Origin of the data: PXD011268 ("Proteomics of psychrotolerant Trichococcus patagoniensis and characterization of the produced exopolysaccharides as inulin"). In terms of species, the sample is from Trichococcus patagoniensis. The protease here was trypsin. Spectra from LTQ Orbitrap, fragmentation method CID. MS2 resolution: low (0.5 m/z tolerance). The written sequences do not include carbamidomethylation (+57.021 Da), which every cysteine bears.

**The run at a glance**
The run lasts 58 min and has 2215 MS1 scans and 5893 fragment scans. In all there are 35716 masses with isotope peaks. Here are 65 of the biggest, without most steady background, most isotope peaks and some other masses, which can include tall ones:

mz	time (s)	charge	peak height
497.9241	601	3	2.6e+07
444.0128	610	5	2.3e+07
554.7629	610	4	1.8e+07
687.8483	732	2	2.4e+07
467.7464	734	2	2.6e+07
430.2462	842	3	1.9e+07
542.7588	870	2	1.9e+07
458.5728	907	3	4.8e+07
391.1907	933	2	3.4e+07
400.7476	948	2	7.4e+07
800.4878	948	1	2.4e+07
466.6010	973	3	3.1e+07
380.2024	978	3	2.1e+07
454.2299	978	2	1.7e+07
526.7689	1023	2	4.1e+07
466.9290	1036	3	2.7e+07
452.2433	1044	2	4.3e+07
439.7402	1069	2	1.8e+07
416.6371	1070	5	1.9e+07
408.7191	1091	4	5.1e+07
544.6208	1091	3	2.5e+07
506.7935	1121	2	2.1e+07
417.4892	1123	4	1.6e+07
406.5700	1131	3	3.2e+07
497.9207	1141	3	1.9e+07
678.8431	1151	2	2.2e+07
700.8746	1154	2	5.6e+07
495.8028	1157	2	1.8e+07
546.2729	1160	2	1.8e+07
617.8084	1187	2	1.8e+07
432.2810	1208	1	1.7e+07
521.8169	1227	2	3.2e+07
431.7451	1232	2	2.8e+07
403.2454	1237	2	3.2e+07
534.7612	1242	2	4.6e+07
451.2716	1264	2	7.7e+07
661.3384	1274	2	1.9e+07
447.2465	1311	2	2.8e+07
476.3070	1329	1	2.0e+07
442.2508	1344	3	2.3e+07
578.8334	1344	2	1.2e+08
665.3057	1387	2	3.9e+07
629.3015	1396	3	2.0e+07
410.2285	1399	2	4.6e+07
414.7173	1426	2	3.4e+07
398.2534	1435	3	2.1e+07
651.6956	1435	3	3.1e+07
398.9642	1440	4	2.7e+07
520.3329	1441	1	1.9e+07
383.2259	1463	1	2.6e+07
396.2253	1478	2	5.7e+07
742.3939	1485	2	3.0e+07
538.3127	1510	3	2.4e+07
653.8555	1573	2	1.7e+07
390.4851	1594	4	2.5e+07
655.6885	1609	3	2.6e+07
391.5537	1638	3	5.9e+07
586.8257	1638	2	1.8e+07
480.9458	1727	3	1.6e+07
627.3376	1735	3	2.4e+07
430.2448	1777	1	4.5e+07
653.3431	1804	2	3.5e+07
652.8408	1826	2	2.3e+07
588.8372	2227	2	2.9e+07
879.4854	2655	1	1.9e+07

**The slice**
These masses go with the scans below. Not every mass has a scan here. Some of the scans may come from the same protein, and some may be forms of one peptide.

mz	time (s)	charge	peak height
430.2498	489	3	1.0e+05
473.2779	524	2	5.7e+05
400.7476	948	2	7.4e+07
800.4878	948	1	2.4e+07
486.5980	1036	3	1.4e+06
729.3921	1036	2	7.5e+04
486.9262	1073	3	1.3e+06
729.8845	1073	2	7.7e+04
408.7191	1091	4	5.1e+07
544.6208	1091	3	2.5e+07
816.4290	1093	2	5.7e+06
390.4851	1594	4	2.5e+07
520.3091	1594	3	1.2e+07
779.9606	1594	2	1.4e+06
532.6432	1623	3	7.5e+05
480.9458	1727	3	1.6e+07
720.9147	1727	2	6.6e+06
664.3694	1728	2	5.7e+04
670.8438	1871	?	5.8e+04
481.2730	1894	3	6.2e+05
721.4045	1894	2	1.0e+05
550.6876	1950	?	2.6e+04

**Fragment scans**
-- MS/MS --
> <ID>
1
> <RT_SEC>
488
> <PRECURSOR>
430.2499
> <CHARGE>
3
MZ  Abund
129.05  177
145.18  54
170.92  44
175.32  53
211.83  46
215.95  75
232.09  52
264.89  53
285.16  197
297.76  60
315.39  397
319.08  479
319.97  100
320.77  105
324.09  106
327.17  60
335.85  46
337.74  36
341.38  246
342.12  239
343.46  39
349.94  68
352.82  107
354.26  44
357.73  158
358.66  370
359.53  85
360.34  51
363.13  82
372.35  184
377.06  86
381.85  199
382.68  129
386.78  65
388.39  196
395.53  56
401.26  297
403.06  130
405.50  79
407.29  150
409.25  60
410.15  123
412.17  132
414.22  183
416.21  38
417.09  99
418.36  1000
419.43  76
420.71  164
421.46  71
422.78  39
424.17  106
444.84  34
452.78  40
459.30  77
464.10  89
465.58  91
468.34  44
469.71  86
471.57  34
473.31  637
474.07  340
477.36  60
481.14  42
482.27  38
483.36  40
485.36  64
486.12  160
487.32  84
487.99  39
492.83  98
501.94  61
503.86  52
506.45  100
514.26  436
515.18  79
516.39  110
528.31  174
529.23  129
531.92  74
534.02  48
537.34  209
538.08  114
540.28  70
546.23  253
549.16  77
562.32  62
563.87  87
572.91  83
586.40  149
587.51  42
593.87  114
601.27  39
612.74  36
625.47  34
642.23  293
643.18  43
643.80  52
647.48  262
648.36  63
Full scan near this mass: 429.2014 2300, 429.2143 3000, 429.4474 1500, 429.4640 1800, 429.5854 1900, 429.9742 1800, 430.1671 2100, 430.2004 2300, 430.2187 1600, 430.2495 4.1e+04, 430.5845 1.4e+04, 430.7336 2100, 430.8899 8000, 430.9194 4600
Ions assigned: [(232.09, "y2 +GR"), (319.08, "y3 +S"), (418.36, "y4 +V"), (546.23, "y5 +Q"), (324.09, "y6++ +T"), (388.39, "y7++ +K"), (473.31, "y9++ +GI"), (537.34, "y10++ +K"), (358.66, "y10+++"), (572.91, "y11++ +A"), (514.26, "b6"), (642.23, "b7 +K"), (372.35, "b8++ or b12+++"), (419.43, "y4 isotope"), (515.18, "b6 isotope"), (643.18, "b7 isotope")]
Possible peptides:
- SGAKGIKTQVSGR	99%
Source protein: Small ribosomal subunit protein uS3 (rpsC, A0A2T5IP89)

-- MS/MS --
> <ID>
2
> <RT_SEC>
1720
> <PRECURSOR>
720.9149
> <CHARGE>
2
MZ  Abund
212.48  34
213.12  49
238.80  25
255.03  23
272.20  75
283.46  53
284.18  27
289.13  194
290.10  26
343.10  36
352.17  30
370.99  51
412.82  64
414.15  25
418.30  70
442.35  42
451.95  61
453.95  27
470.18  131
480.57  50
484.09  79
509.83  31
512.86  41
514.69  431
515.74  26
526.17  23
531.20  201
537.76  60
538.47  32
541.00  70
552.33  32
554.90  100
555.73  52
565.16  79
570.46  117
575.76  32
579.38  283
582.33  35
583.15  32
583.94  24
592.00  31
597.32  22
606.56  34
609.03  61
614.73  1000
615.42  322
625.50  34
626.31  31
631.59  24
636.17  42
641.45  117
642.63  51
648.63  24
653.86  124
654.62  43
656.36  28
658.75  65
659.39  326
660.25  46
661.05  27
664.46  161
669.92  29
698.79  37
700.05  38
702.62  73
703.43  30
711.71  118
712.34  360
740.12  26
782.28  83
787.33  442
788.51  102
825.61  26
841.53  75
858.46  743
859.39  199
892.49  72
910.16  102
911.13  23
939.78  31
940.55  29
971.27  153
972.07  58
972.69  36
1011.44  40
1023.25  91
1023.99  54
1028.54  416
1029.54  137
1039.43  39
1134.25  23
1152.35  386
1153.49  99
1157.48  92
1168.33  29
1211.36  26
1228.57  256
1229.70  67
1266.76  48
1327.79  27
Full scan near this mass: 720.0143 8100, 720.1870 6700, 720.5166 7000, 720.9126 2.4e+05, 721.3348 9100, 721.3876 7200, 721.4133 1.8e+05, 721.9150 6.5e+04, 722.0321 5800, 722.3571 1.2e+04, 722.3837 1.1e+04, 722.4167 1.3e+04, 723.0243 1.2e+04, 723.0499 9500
Ions assigned: [(289.13, "y2 +NR"), (418.30, "y3 +E"), (531.20, "y4 +L"), (659.39, "y5 +Q"), (787.33, "y6 +K"), (858.46, "y7 +A"), (971.27, "y8 +I"), (1028.54, "y9 +G"), (514.69, "y9++"), (1157.48, "y10 +E"), (579.38, "y10++"), (1228.57, "y11 +A"), (614.73, "y11++"), (1327.79, "y12 +V"), (664.46, "y12++"), (213.12, "b2 +LV"), (284.18, "b3 +A"), (470.18, "b5 +EG"), (782.28, "b8 +IAK"), (1152.35, "b11 +QLE"), (1266.76, "b12 +N"), (1011.44, "y9-NH3"), (570.46, "y10-H2O++"), (565.16, "b6-H2O"), (892.49, "b9-H2O"), (711.71, "precursor-H2O++"), (660.25, "y5 isotope"), (788.51, "y6 isotope"), (859.39, "y7 isotope"), (1029.54, "y9 isotope"), (1153.49, "b11 isotope"), (1229.70, "y11 isotope")]
Possible peptides:
- LVAEGIAKQLENR	99%
Source protein: Small ribosomal subunit protein uS3 (rpsC, A0A2T5IP89)

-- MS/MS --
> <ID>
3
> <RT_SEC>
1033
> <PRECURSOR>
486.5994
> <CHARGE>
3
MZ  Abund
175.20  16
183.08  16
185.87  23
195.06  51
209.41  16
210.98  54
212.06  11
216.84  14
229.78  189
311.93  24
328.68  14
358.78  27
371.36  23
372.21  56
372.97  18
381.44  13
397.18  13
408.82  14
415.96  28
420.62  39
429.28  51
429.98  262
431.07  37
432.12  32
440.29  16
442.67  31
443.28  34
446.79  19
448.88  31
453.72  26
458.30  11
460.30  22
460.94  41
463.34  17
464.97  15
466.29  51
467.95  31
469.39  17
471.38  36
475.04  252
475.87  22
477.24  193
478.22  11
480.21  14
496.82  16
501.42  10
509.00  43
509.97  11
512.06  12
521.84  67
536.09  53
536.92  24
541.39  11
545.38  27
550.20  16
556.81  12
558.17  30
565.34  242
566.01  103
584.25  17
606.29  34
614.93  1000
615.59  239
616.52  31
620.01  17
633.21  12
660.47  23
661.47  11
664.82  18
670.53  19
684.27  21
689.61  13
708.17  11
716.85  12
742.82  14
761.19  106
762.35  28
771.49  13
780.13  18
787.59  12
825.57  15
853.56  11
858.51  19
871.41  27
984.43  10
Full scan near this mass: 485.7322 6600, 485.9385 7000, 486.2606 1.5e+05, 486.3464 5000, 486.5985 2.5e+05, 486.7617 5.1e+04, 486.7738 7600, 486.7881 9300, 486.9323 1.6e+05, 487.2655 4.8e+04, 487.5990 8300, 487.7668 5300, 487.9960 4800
Ions assigned: [(545.38, "y5"), (358.78, "y7++ +NG"), (521.84, "y10++ +GRL"), (565.34, "y11++ +S"), (614.93, "y12++ +V")]
Possible peptides:
- TQVSGRLNGADIAR	99%
Source protein: Small ribosomal subunit protein uS3 (rpsC, A0A2T5IP89)

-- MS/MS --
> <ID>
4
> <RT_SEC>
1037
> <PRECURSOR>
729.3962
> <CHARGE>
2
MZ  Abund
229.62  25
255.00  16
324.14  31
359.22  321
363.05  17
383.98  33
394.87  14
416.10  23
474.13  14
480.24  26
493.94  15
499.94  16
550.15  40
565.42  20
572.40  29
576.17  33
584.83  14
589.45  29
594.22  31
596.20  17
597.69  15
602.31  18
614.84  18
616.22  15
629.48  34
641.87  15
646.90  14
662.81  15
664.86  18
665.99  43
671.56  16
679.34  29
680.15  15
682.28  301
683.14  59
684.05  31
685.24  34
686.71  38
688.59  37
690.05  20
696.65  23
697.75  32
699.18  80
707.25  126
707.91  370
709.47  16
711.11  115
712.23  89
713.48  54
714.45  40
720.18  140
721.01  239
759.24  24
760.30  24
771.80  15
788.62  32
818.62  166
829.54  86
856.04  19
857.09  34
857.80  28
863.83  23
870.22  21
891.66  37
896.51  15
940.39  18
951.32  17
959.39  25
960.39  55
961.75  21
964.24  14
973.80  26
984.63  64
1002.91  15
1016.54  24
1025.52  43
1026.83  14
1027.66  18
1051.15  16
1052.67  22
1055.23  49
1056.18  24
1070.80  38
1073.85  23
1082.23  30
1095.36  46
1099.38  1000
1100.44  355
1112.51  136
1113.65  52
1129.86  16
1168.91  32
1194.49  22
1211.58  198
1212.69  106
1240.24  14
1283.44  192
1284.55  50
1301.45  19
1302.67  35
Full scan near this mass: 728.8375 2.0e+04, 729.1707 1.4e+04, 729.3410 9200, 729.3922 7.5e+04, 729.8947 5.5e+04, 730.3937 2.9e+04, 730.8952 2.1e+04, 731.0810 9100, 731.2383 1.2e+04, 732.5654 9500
Ions assigned: [(359.22, "y3 +IAR"), (829.54, "y8"), (565.42, "y11++ +SGR"), (416.10, "b4"), (629.48, "b6 +GR"), (984.63, "b10"), (1099.38, "b11 +D"), (1283.44, "b13 +IA"), (1025.52, "y10-NH3"), (1112.51, "y11-NH3"), (1211.58, "y12-NH3"), (1194.49, "b12-H2O"), (720.18, "precursor-H2O++"), (1100.44, "b11 isotope"), (1113.65, "y11-NH3 isotope"), (1284.55, "b13 isotope")]
Possible peptides:
- TQVSGRLNGADIAR	99%
Source protein: Small ribosomal subunit protein uS3 (rpsC, A0A2T5IP89)

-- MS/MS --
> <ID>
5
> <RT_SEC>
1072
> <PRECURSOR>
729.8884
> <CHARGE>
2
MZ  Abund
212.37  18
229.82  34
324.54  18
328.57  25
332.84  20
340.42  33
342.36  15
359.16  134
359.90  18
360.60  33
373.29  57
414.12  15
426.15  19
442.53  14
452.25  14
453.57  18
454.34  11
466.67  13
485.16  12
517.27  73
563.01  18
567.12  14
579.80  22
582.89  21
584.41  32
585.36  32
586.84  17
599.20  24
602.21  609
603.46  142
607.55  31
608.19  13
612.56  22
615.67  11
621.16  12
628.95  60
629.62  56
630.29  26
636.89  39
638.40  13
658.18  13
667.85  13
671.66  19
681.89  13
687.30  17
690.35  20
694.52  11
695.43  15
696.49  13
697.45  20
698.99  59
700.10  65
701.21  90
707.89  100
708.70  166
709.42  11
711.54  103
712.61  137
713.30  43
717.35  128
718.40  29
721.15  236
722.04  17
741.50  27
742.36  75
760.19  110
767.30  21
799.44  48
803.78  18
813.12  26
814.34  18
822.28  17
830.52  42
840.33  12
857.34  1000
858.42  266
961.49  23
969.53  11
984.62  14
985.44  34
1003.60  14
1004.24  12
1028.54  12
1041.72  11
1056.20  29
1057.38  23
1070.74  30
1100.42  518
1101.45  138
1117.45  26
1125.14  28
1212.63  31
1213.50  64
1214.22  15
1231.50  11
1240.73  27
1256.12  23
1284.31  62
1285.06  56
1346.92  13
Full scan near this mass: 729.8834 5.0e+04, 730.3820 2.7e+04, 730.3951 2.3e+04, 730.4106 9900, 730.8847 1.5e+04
Ions assigned: [(359.16, "y3 +IAR"), (602.21, "y6 +GAD"), (717.35, "y7 +N(+0.98)"), (742.36, "b7"), (857.34, "b8 +N(+0.98)"), (985.44, "b10 +GA"), (1100.42, "b11 +D"), (1213.50, "b12 +I"), (1212.63, "y12-NH3"), (718.40, "y7 isotope"), (858.42, "b8 isotope"), (1101.45, "b11 isotope")]
Possible peptides:
- TQVSGRLN(+0.98)GADIAR	99%
Source protein: Small ribosomal subunit protein uS3 (rpsC, A0A2T5IP89)

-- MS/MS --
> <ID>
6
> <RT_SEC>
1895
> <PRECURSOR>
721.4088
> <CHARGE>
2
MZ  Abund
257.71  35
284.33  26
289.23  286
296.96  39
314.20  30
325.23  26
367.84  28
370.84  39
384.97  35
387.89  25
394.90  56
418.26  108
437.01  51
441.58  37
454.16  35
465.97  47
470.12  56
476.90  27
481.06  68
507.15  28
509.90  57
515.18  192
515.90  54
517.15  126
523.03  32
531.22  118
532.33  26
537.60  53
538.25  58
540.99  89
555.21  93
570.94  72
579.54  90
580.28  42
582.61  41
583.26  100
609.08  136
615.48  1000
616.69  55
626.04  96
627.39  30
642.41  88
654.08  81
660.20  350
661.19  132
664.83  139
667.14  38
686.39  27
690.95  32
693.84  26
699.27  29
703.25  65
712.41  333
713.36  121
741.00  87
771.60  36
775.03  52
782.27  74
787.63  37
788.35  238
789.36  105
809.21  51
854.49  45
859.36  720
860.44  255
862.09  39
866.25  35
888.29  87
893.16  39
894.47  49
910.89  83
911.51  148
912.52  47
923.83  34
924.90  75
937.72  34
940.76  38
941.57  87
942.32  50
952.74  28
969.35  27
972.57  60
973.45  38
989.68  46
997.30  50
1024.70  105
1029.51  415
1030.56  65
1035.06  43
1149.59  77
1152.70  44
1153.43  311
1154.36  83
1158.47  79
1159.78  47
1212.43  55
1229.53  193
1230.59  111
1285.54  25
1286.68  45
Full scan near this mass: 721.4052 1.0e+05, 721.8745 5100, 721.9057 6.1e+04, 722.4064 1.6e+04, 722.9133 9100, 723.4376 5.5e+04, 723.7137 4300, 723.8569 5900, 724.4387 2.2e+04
Relative to scan 2, the neutral mass is about 0.99 Da heavier. Recurring here: scan 2's b5, b8, y2, y3, y4, y9++ and y12++.
Ions assigned: [(289.23, "y2 +NR"), (418.26, "y3 +E"), (531.22, "y4 +L"), (660.20, "y5 +Q(+0.98)"), (788.35, "y6 +K"), (859.36, "y7 +A"), (972.57, "y8 +I"), (1029.51, "y9 +G"), (515.18, "y9++"), (1158.47, "y10 +E"), (1229.53, "y11 +A"), (615.48, "y11++"), (664.83, "y12++ +V"), (470.12, "b5"), (583.26, "b6 +I"), (654.08, "b7 +A"), (782.27, "b8 +K"), (911.51, "b9 +Q(+0.98)"), (1024.70, "b10 +L"), (1153.43, "b11 +E"), (894.47, "b9-NH3"), (712.41, "precursor-H2O++"), (532.33, "y4 isotope"), (661.19, "y5 isotope"), (789.36, "y6 isotope"), (860.44, "y7 isotope"), (912.52, "b9 isotope"), (973.45, "y8 isotope"), (1030.56, "y9 isotope"), (1154.36, "b11 isotope"), (1230.59, "y11 isotope")]
Possible peptides:
- LVAEGIAKQ(+0.98)LENR	99%
Source protein: Small ribosomal subunit protein uS3 (rpsC, A0A2T5IP89)

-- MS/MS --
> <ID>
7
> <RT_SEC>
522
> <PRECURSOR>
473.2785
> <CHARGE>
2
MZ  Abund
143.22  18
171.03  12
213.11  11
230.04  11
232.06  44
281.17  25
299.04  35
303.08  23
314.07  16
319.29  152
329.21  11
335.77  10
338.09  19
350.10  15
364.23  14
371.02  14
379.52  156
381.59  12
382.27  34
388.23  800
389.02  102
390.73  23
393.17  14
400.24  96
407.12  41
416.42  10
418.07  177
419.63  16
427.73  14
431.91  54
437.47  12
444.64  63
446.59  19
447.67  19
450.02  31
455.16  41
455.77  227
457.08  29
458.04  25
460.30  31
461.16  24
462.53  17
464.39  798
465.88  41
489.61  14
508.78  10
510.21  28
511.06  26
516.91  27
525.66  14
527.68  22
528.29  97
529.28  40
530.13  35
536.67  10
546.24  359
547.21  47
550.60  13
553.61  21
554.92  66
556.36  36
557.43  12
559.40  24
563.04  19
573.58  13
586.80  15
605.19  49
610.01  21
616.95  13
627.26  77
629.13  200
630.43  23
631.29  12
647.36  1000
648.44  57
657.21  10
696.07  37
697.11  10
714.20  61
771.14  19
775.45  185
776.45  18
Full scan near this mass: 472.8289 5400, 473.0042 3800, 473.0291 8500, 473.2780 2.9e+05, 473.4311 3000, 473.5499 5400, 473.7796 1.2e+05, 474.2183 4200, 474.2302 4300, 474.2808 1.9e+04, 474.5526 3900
Against scan 1, this peptide measures about 343.19 Da lighter. The peaks in common include scan 1's y2, y3, y4, y5 and y7++.
Ions assigned: [(232.06, "y2 +GR"), (319.29, "y3 +S"), (418.07, "y4 +V"), (546.24, "y5 +Q"), (647.36, "y6 +T"), (775.45, "y7 +K"), (388.23, "y7++"), (400.24, "b4"), (528.29, "b5 +Q"), (627.26, "b6 +V"), (281.17, "b3-H2O"), (382.27, "b4-H2O"), (510.21, "b5-H2O"), (464.39, "precursor-H2O++"), (547.21, "y5 isotope"), (648.44, "y6 isotope"), (776.45, "y7 isotope")]
Possible peptides:
- GIKTQVSGR	99%
Source protein: Small ribosomal subunit protein uS3 (rpsC, A0A2T5IP89)

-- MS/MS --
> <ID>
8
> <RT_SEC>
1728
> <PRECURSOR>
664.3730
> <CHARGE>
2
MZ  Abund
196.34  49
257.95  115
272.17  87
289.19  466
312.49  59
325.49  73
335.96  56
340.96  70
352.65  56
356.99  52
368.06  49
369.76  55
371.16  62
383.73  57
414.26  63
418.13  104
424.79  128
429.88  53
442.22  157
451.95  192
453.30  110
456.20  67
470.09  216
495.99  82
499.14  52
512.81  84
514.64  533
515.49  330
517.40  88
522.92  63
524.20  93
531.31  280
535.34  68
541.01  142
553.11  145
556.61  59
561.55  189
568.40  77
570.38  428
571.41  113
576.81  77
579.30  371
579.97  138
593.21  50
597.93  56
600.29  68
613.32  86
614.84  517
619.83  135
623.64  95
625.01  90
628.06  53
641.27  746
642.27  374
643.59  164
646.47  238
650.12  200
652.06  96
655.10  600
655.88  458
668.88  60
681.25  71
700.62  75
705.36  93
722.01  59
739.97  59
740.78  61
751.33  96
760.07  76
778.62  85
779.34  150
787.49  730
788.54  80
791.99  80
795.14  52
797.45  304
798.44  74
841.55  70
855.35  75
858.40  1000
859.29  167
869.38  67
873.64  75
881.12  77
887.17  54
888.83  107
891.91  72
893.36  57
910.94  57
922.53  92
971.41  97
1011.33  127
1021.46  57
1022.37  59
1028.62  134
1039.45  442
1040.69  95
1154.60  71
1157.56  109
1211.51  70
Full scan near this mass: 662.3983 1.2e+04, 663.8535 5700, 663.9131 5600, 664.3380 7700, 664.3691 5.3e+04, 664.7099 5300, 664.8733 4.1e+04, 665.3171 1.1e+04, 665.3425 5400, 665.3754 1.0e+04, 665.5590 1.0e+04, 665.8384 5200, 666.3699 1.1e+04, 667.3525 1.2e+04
Relative to scan 2, the neutral mass is about 113.08 Da lighter. The two peak together, so the shorter may have broken off the longer in the ion source. The peaks in common include scan 2's y6, y7, y8, y9, y9++, y10, y10++ and y11++. Moved by the same mass: that scan's b11 to 1039.45 (b10 here).
Ions assigned: [(289.19, "y2 +NR"), (418.13, "y3 +E"), (531.31, "y4 +L"), (787.49, "y6 +KQ"), (858.40, "y7 +A"), (429.88, "y7++"), (971.41, "y8 +I"), (1028.62, "y9 +G"), (514.64, "y9++"), (1157.56, "y10 +E"), (579.30, "y10++"), (614.84, "y11++ +A"), (470.09, "b5"), (797.45, "b8 +AKQ"), (1039.45, "b10 +LE"), (779.34, "b8-H2O"), (1021.46, "b10-H2O"), (442.22, "a5"), (272.17, "a3 or y2-NH3"), (655.10, "precursor-H2O++"), (788.54, "y6 isotope"), (798.44, "b8 isotope"), (859.29, "y7 isotope")]
Possible peptides:
- VAEGIAKQLENR	99%
Source protein: Small ribosomal subunit protein uS3 (rpsC, A0A2T5IP89)

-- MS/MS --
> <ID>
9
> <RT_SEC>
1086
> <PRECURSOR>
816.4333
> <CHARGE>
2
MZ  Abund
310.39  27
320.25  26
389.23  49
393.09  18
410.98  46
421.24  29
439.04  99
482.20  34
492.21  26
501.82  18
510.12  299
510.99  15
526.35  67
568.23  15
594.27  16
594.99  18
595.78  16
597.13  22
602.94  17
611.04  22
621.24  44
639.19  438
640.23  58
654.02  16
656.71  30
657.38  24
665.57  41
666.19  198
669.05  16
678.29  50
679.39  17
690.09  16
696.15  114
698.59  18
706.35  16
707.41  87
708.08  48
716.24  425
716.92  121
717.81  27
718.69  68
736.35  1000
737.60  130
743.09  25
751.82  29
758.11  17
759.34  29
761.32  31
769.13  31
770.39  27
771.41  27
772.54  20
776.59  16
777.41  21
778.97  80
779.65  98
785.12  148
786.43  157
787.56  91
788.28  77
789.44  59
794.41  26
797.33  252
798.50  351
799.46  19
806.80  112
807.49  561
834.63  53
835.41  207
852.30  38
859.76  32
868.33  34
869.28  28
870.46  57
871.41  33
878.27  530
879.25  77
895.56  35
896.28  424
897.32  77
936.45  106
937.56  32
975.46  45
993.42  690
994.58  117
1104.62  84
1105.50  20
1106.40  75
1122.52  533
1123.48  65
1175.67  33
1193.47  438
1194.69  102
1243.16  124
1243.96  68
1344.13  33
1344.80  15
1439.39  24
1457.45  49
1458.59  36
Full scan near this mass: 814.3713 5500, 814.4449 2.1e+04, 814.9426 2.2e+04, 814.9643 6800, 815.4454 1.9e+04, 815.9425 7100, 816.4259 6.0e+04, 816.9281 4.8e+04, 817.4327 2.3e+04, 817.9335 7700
Ions assigned: [(389.23, "y3 +TLR"), (526.35, "y4 +H"), (736.35, "y6 +PL"), (835.41, "y7 +V"), (936.45, "y8 +T"), (993.42, "y9 +G"), (1122.52, "y10 +E"), (1193.47, "y11 +A"), (666.19, "y12++ +H"), (716.24, "y13++ +T"), (439.04, "b4"), (510.12, "b5 +A"), (639.19, "b6 +E"), (696.15, "b7 +G"), (797.33, "b8 +T"), (896.28, "b9 +V"), (1106.40, "b11 +PL"), (707.41, "y13-H2O++"), (492.21, "b5-H2O"), (678.29, "b7-H2O"), (878.27, "b9-H2O"), (482.20, "a5"), (868.33, "a9"), (807.49, "precursor-H2O++"), (510.99, "b5 isotope"), (640.23, "b6 isotope"), (679.39, "b7-H2O isotope"), (879.25, "b9-H2O isotope"), (897.32, "b9 isotope"), (937.56, "y8 isotope"), (994.58, "y9 isotope"), (1123.48, "y10 isotope")]
Possible peptides:
- AETHAEGTVPLHTLR	99%
Source protein: Small ribosomal subunit protein uS3 (rpsC, A0A2T5IP89)

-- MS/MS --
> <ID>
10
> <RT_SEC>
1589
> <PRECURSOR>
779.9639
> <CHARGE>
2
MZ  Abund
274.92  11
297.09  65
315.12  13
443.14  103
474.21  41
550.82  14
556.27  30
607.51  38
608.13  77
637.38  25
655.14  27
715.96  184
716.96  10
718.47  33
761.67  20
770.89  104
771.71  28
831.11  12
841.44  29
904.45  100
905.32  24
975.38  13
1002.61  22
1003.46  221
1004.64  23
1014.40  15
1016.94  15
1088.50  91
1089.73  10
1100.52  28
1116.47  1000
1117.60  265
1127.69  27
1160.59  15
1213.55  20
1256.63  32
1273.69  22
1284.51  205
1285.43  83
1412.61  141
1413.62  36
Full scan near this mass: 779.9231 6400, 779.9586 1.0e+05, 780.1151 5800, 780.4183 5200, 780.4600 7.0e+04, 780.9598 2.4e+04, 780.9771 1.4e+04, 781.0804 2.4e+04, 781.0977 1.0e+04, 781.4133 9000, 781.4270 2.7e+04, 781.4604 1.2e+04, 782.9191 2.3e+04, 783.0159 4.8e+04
Ions assigned: [(443.14, "y4"), (556.27, "y5 +L"), (655.14, "y6 +V"), (841.44, "y8 +GE"), (1273.69, "y11 +IYR"), (718.47, "b5"), (904.45, "b7 +GE"), (1003.46, "b8 +V"), (1116.47, "b9 +L"), (1213.55, "b10 +P"), (1284.51, "b11 +A"), (1412.61, "b12 +K"), (1088.50, "a9"), (770.89, "precursor-H2O++"), (905.32, "b7 isotope"), (1004.64, "b8 isotope"), (1117.60, "b9 isotope"), (1285.43, "b11 isotope"), (1413.62, "b12 isotope")]
Possible peptides:
- VWIYRGEVLPAKK	99%
Source protein: Small ribosomal subunit protein uS3 (rpsC, A0A2T5IP89)

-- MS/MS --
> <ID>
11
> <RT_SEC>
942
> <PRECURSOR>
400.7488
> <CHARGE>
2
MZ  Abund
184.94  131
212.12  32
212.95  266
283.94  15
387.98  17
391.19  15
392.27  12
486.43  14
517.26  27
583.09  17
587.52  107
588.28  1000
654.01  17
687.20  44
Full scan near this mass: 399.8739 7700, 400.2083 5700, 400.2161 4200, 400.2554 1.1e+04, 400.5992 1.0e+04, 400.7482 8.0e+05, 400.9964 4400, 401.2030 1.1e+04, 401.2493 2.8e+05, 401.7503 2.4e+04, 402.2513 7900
Relative to scan 2, the neutral mass is about 640.33 Da lighter. Shared peaks include that scan's b2. Shifted by that mass: scan 2's y10 to 517.26 (y5 here), y11 to 588.28 (y6 here), y12 to 687.20 (y7 here).
Ions assigned: [(517.26, "y5"), (588.28, "y6 +A"), (687.20, "y7 +V"), (212.95, "b2 +LV"), (583.09, "b6"), (184.94, "a2")]
Possible peptides:
- LVAEGIAK	99%
Source protein: Small ribosomal subunit protein uS3 (rpsC, A0A2T5IP89)

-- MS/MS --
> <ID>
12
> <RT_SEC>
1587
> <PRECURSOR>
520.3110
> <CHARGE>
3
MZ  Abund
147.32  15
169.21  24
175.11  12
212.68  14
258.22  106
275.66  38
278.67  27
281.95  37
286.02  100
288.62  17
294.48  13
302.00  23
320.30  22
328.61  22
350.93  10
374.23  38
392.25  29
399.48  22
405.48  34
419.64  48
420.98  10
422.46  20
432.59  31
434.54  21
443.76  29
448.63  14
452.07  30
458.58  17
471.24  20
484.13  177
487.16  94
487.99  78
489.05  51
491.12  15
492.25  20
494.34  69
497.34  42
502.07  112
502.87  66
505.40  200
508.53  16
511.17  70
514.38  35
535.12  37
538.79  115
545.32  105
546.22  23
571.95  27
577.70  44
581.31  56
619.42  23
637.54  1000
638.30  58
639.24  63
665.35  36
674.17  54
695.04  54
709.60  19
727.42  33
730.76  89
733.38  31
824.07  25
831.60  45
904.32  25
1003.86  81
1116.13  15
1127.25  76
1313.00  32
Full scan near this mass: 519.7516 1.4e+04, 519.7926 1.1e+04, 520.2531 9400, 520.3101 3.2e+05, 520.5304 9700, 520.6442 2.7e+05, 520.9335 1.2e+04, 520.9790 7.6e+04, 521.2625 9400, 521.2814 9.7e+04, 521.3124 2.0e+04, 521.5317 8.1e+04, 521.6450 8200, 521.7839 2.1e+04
Ions assigned: [(278.67, "y5++"), (637.54, "y11++"), (730.76, "y12++ +W"), (286.02, "b2 +VW"), (904.32, "b7"), (502.07, "b8++ +V"), (545.32, "b4-NH3"), (258.22, "a2 or y2-NH3"), (546.22, "b4-NH3 isotope")]
Possible peptides:
- VWIYRGEVLPAKK	99%
Source protein: Small ribosomal subunit protein uS3 (rpsC, A0A2T5IP89)

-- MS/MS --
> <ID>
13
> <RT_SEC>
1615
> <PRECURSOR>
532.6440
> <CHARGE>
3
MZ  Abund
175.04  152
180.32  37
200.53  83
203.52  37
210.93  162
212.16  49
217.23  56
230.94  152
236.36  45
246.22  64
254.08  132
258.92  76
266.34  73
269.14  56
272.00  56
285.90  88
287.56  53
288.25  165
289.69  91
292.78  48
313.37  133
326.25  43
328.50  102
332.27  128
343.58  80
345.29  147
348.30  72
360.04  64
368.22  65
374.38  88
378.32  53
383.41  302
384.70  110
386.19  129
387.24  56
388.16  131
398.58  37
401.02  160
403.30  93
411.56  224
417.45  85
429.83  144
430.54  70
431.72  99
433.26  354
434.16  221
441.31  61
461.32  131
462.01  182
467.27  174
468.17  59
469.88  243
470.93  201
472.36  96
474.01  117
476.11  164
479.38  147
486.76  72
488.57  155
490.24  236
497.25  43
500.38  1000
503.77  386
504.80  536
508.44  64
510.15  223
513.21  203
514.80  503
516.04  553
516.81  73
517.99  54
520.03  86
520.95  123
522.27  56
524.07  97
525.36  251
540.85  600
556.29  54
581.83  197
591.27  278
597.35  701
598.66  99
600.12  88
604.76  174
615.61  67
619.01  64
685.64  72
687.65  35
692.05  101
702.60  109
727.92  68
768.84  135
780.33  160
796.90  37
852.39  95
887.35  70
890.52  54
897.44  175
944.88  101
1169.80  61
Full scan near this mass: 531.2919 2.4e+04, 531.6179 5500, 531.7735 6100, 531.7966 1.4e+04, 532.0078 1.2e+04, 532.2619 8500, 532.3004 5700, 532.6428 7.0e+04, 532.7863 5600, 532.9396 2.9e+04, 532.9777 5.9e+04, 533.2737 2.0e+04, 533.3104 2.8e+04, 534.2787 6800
Ions assigned: [(388.16, "y4"), (401.02, "y8++"), (500.38, "y10++ +AK"), (254.08, "b2 +RP"), (597.35, "b5 +DLD"), (504.80, "b9++"), (604.76, "b11++ +AE")]
Possible peptides:
- RPDLDAKLVAEGIAK	75%
Source protein: Small ribosomal subunit protein uS3 (rpsC, A0A2T5IP89), if the peptide is right

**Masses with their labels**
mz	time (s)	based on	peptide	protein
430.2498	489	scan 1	SGAKGIKTQVSGR	rpsC
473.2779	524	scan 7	GIKTQVSGR	rpsC
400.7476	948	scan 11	LVAEGIAK	rpsC
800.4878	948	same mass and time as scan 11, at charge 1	LVAEGIAK	rpsC
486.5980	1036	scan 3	TQVSGRLNGADIAR	rpsC
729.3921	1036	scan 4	TQVSGRLNGADIAR	rpsC
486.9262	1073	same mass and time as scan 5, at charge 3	TQVSGRLN(+0.98)GADIAR	rpsC
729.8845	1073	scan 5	TQVSGRLN(+0.98)GADIAR	rpsC
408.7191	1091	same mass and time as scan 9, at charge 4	AETHAEGTVPLHTLR	rpsC
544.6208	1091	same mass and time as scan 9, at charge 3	AETHAEGTVPLHTLR	rpsC
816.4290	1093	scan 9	AETHAEGTVPLHTLR	rpsC
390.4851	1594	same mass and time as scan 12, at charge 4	VWIYRGEVLPAKK	rpsC
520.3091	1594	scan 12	VWIYRGEVLPAKK	rpsC
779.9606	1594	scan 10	VWIYRGEVLPAKK	rpsC
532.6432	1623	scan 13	RPDLDAKLVAEGIAK (uncertain)	rpsC, if the peptide is right
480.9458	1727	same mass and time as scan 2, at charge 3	LVAEGIAKQLENR	rpsC
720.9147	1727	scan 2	LVAEGIAKQLENR	rpsC
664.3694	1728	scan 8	VAEGIAKQLENR	rpsC
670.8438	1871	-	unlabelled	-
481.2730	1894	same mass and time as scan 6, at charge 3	LVAEGIAKQ(+0.98)LENR	rpsC
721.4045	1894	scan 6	LVAEGIAKQ(+0.98)LENR	rpsC
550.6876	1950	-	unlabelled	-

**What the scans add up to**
- Scans 1, 2, 3, 4, 5, 6, 7, 8, 9, 10, 11 and 12: 8 peptides of Small ribosomal subunit protein uS3 (rpsC, A0A2T5IP89). These scans cover residues 114-126, 143-178 and 199-211 of its 218 residues. Scan 13 may belong here too.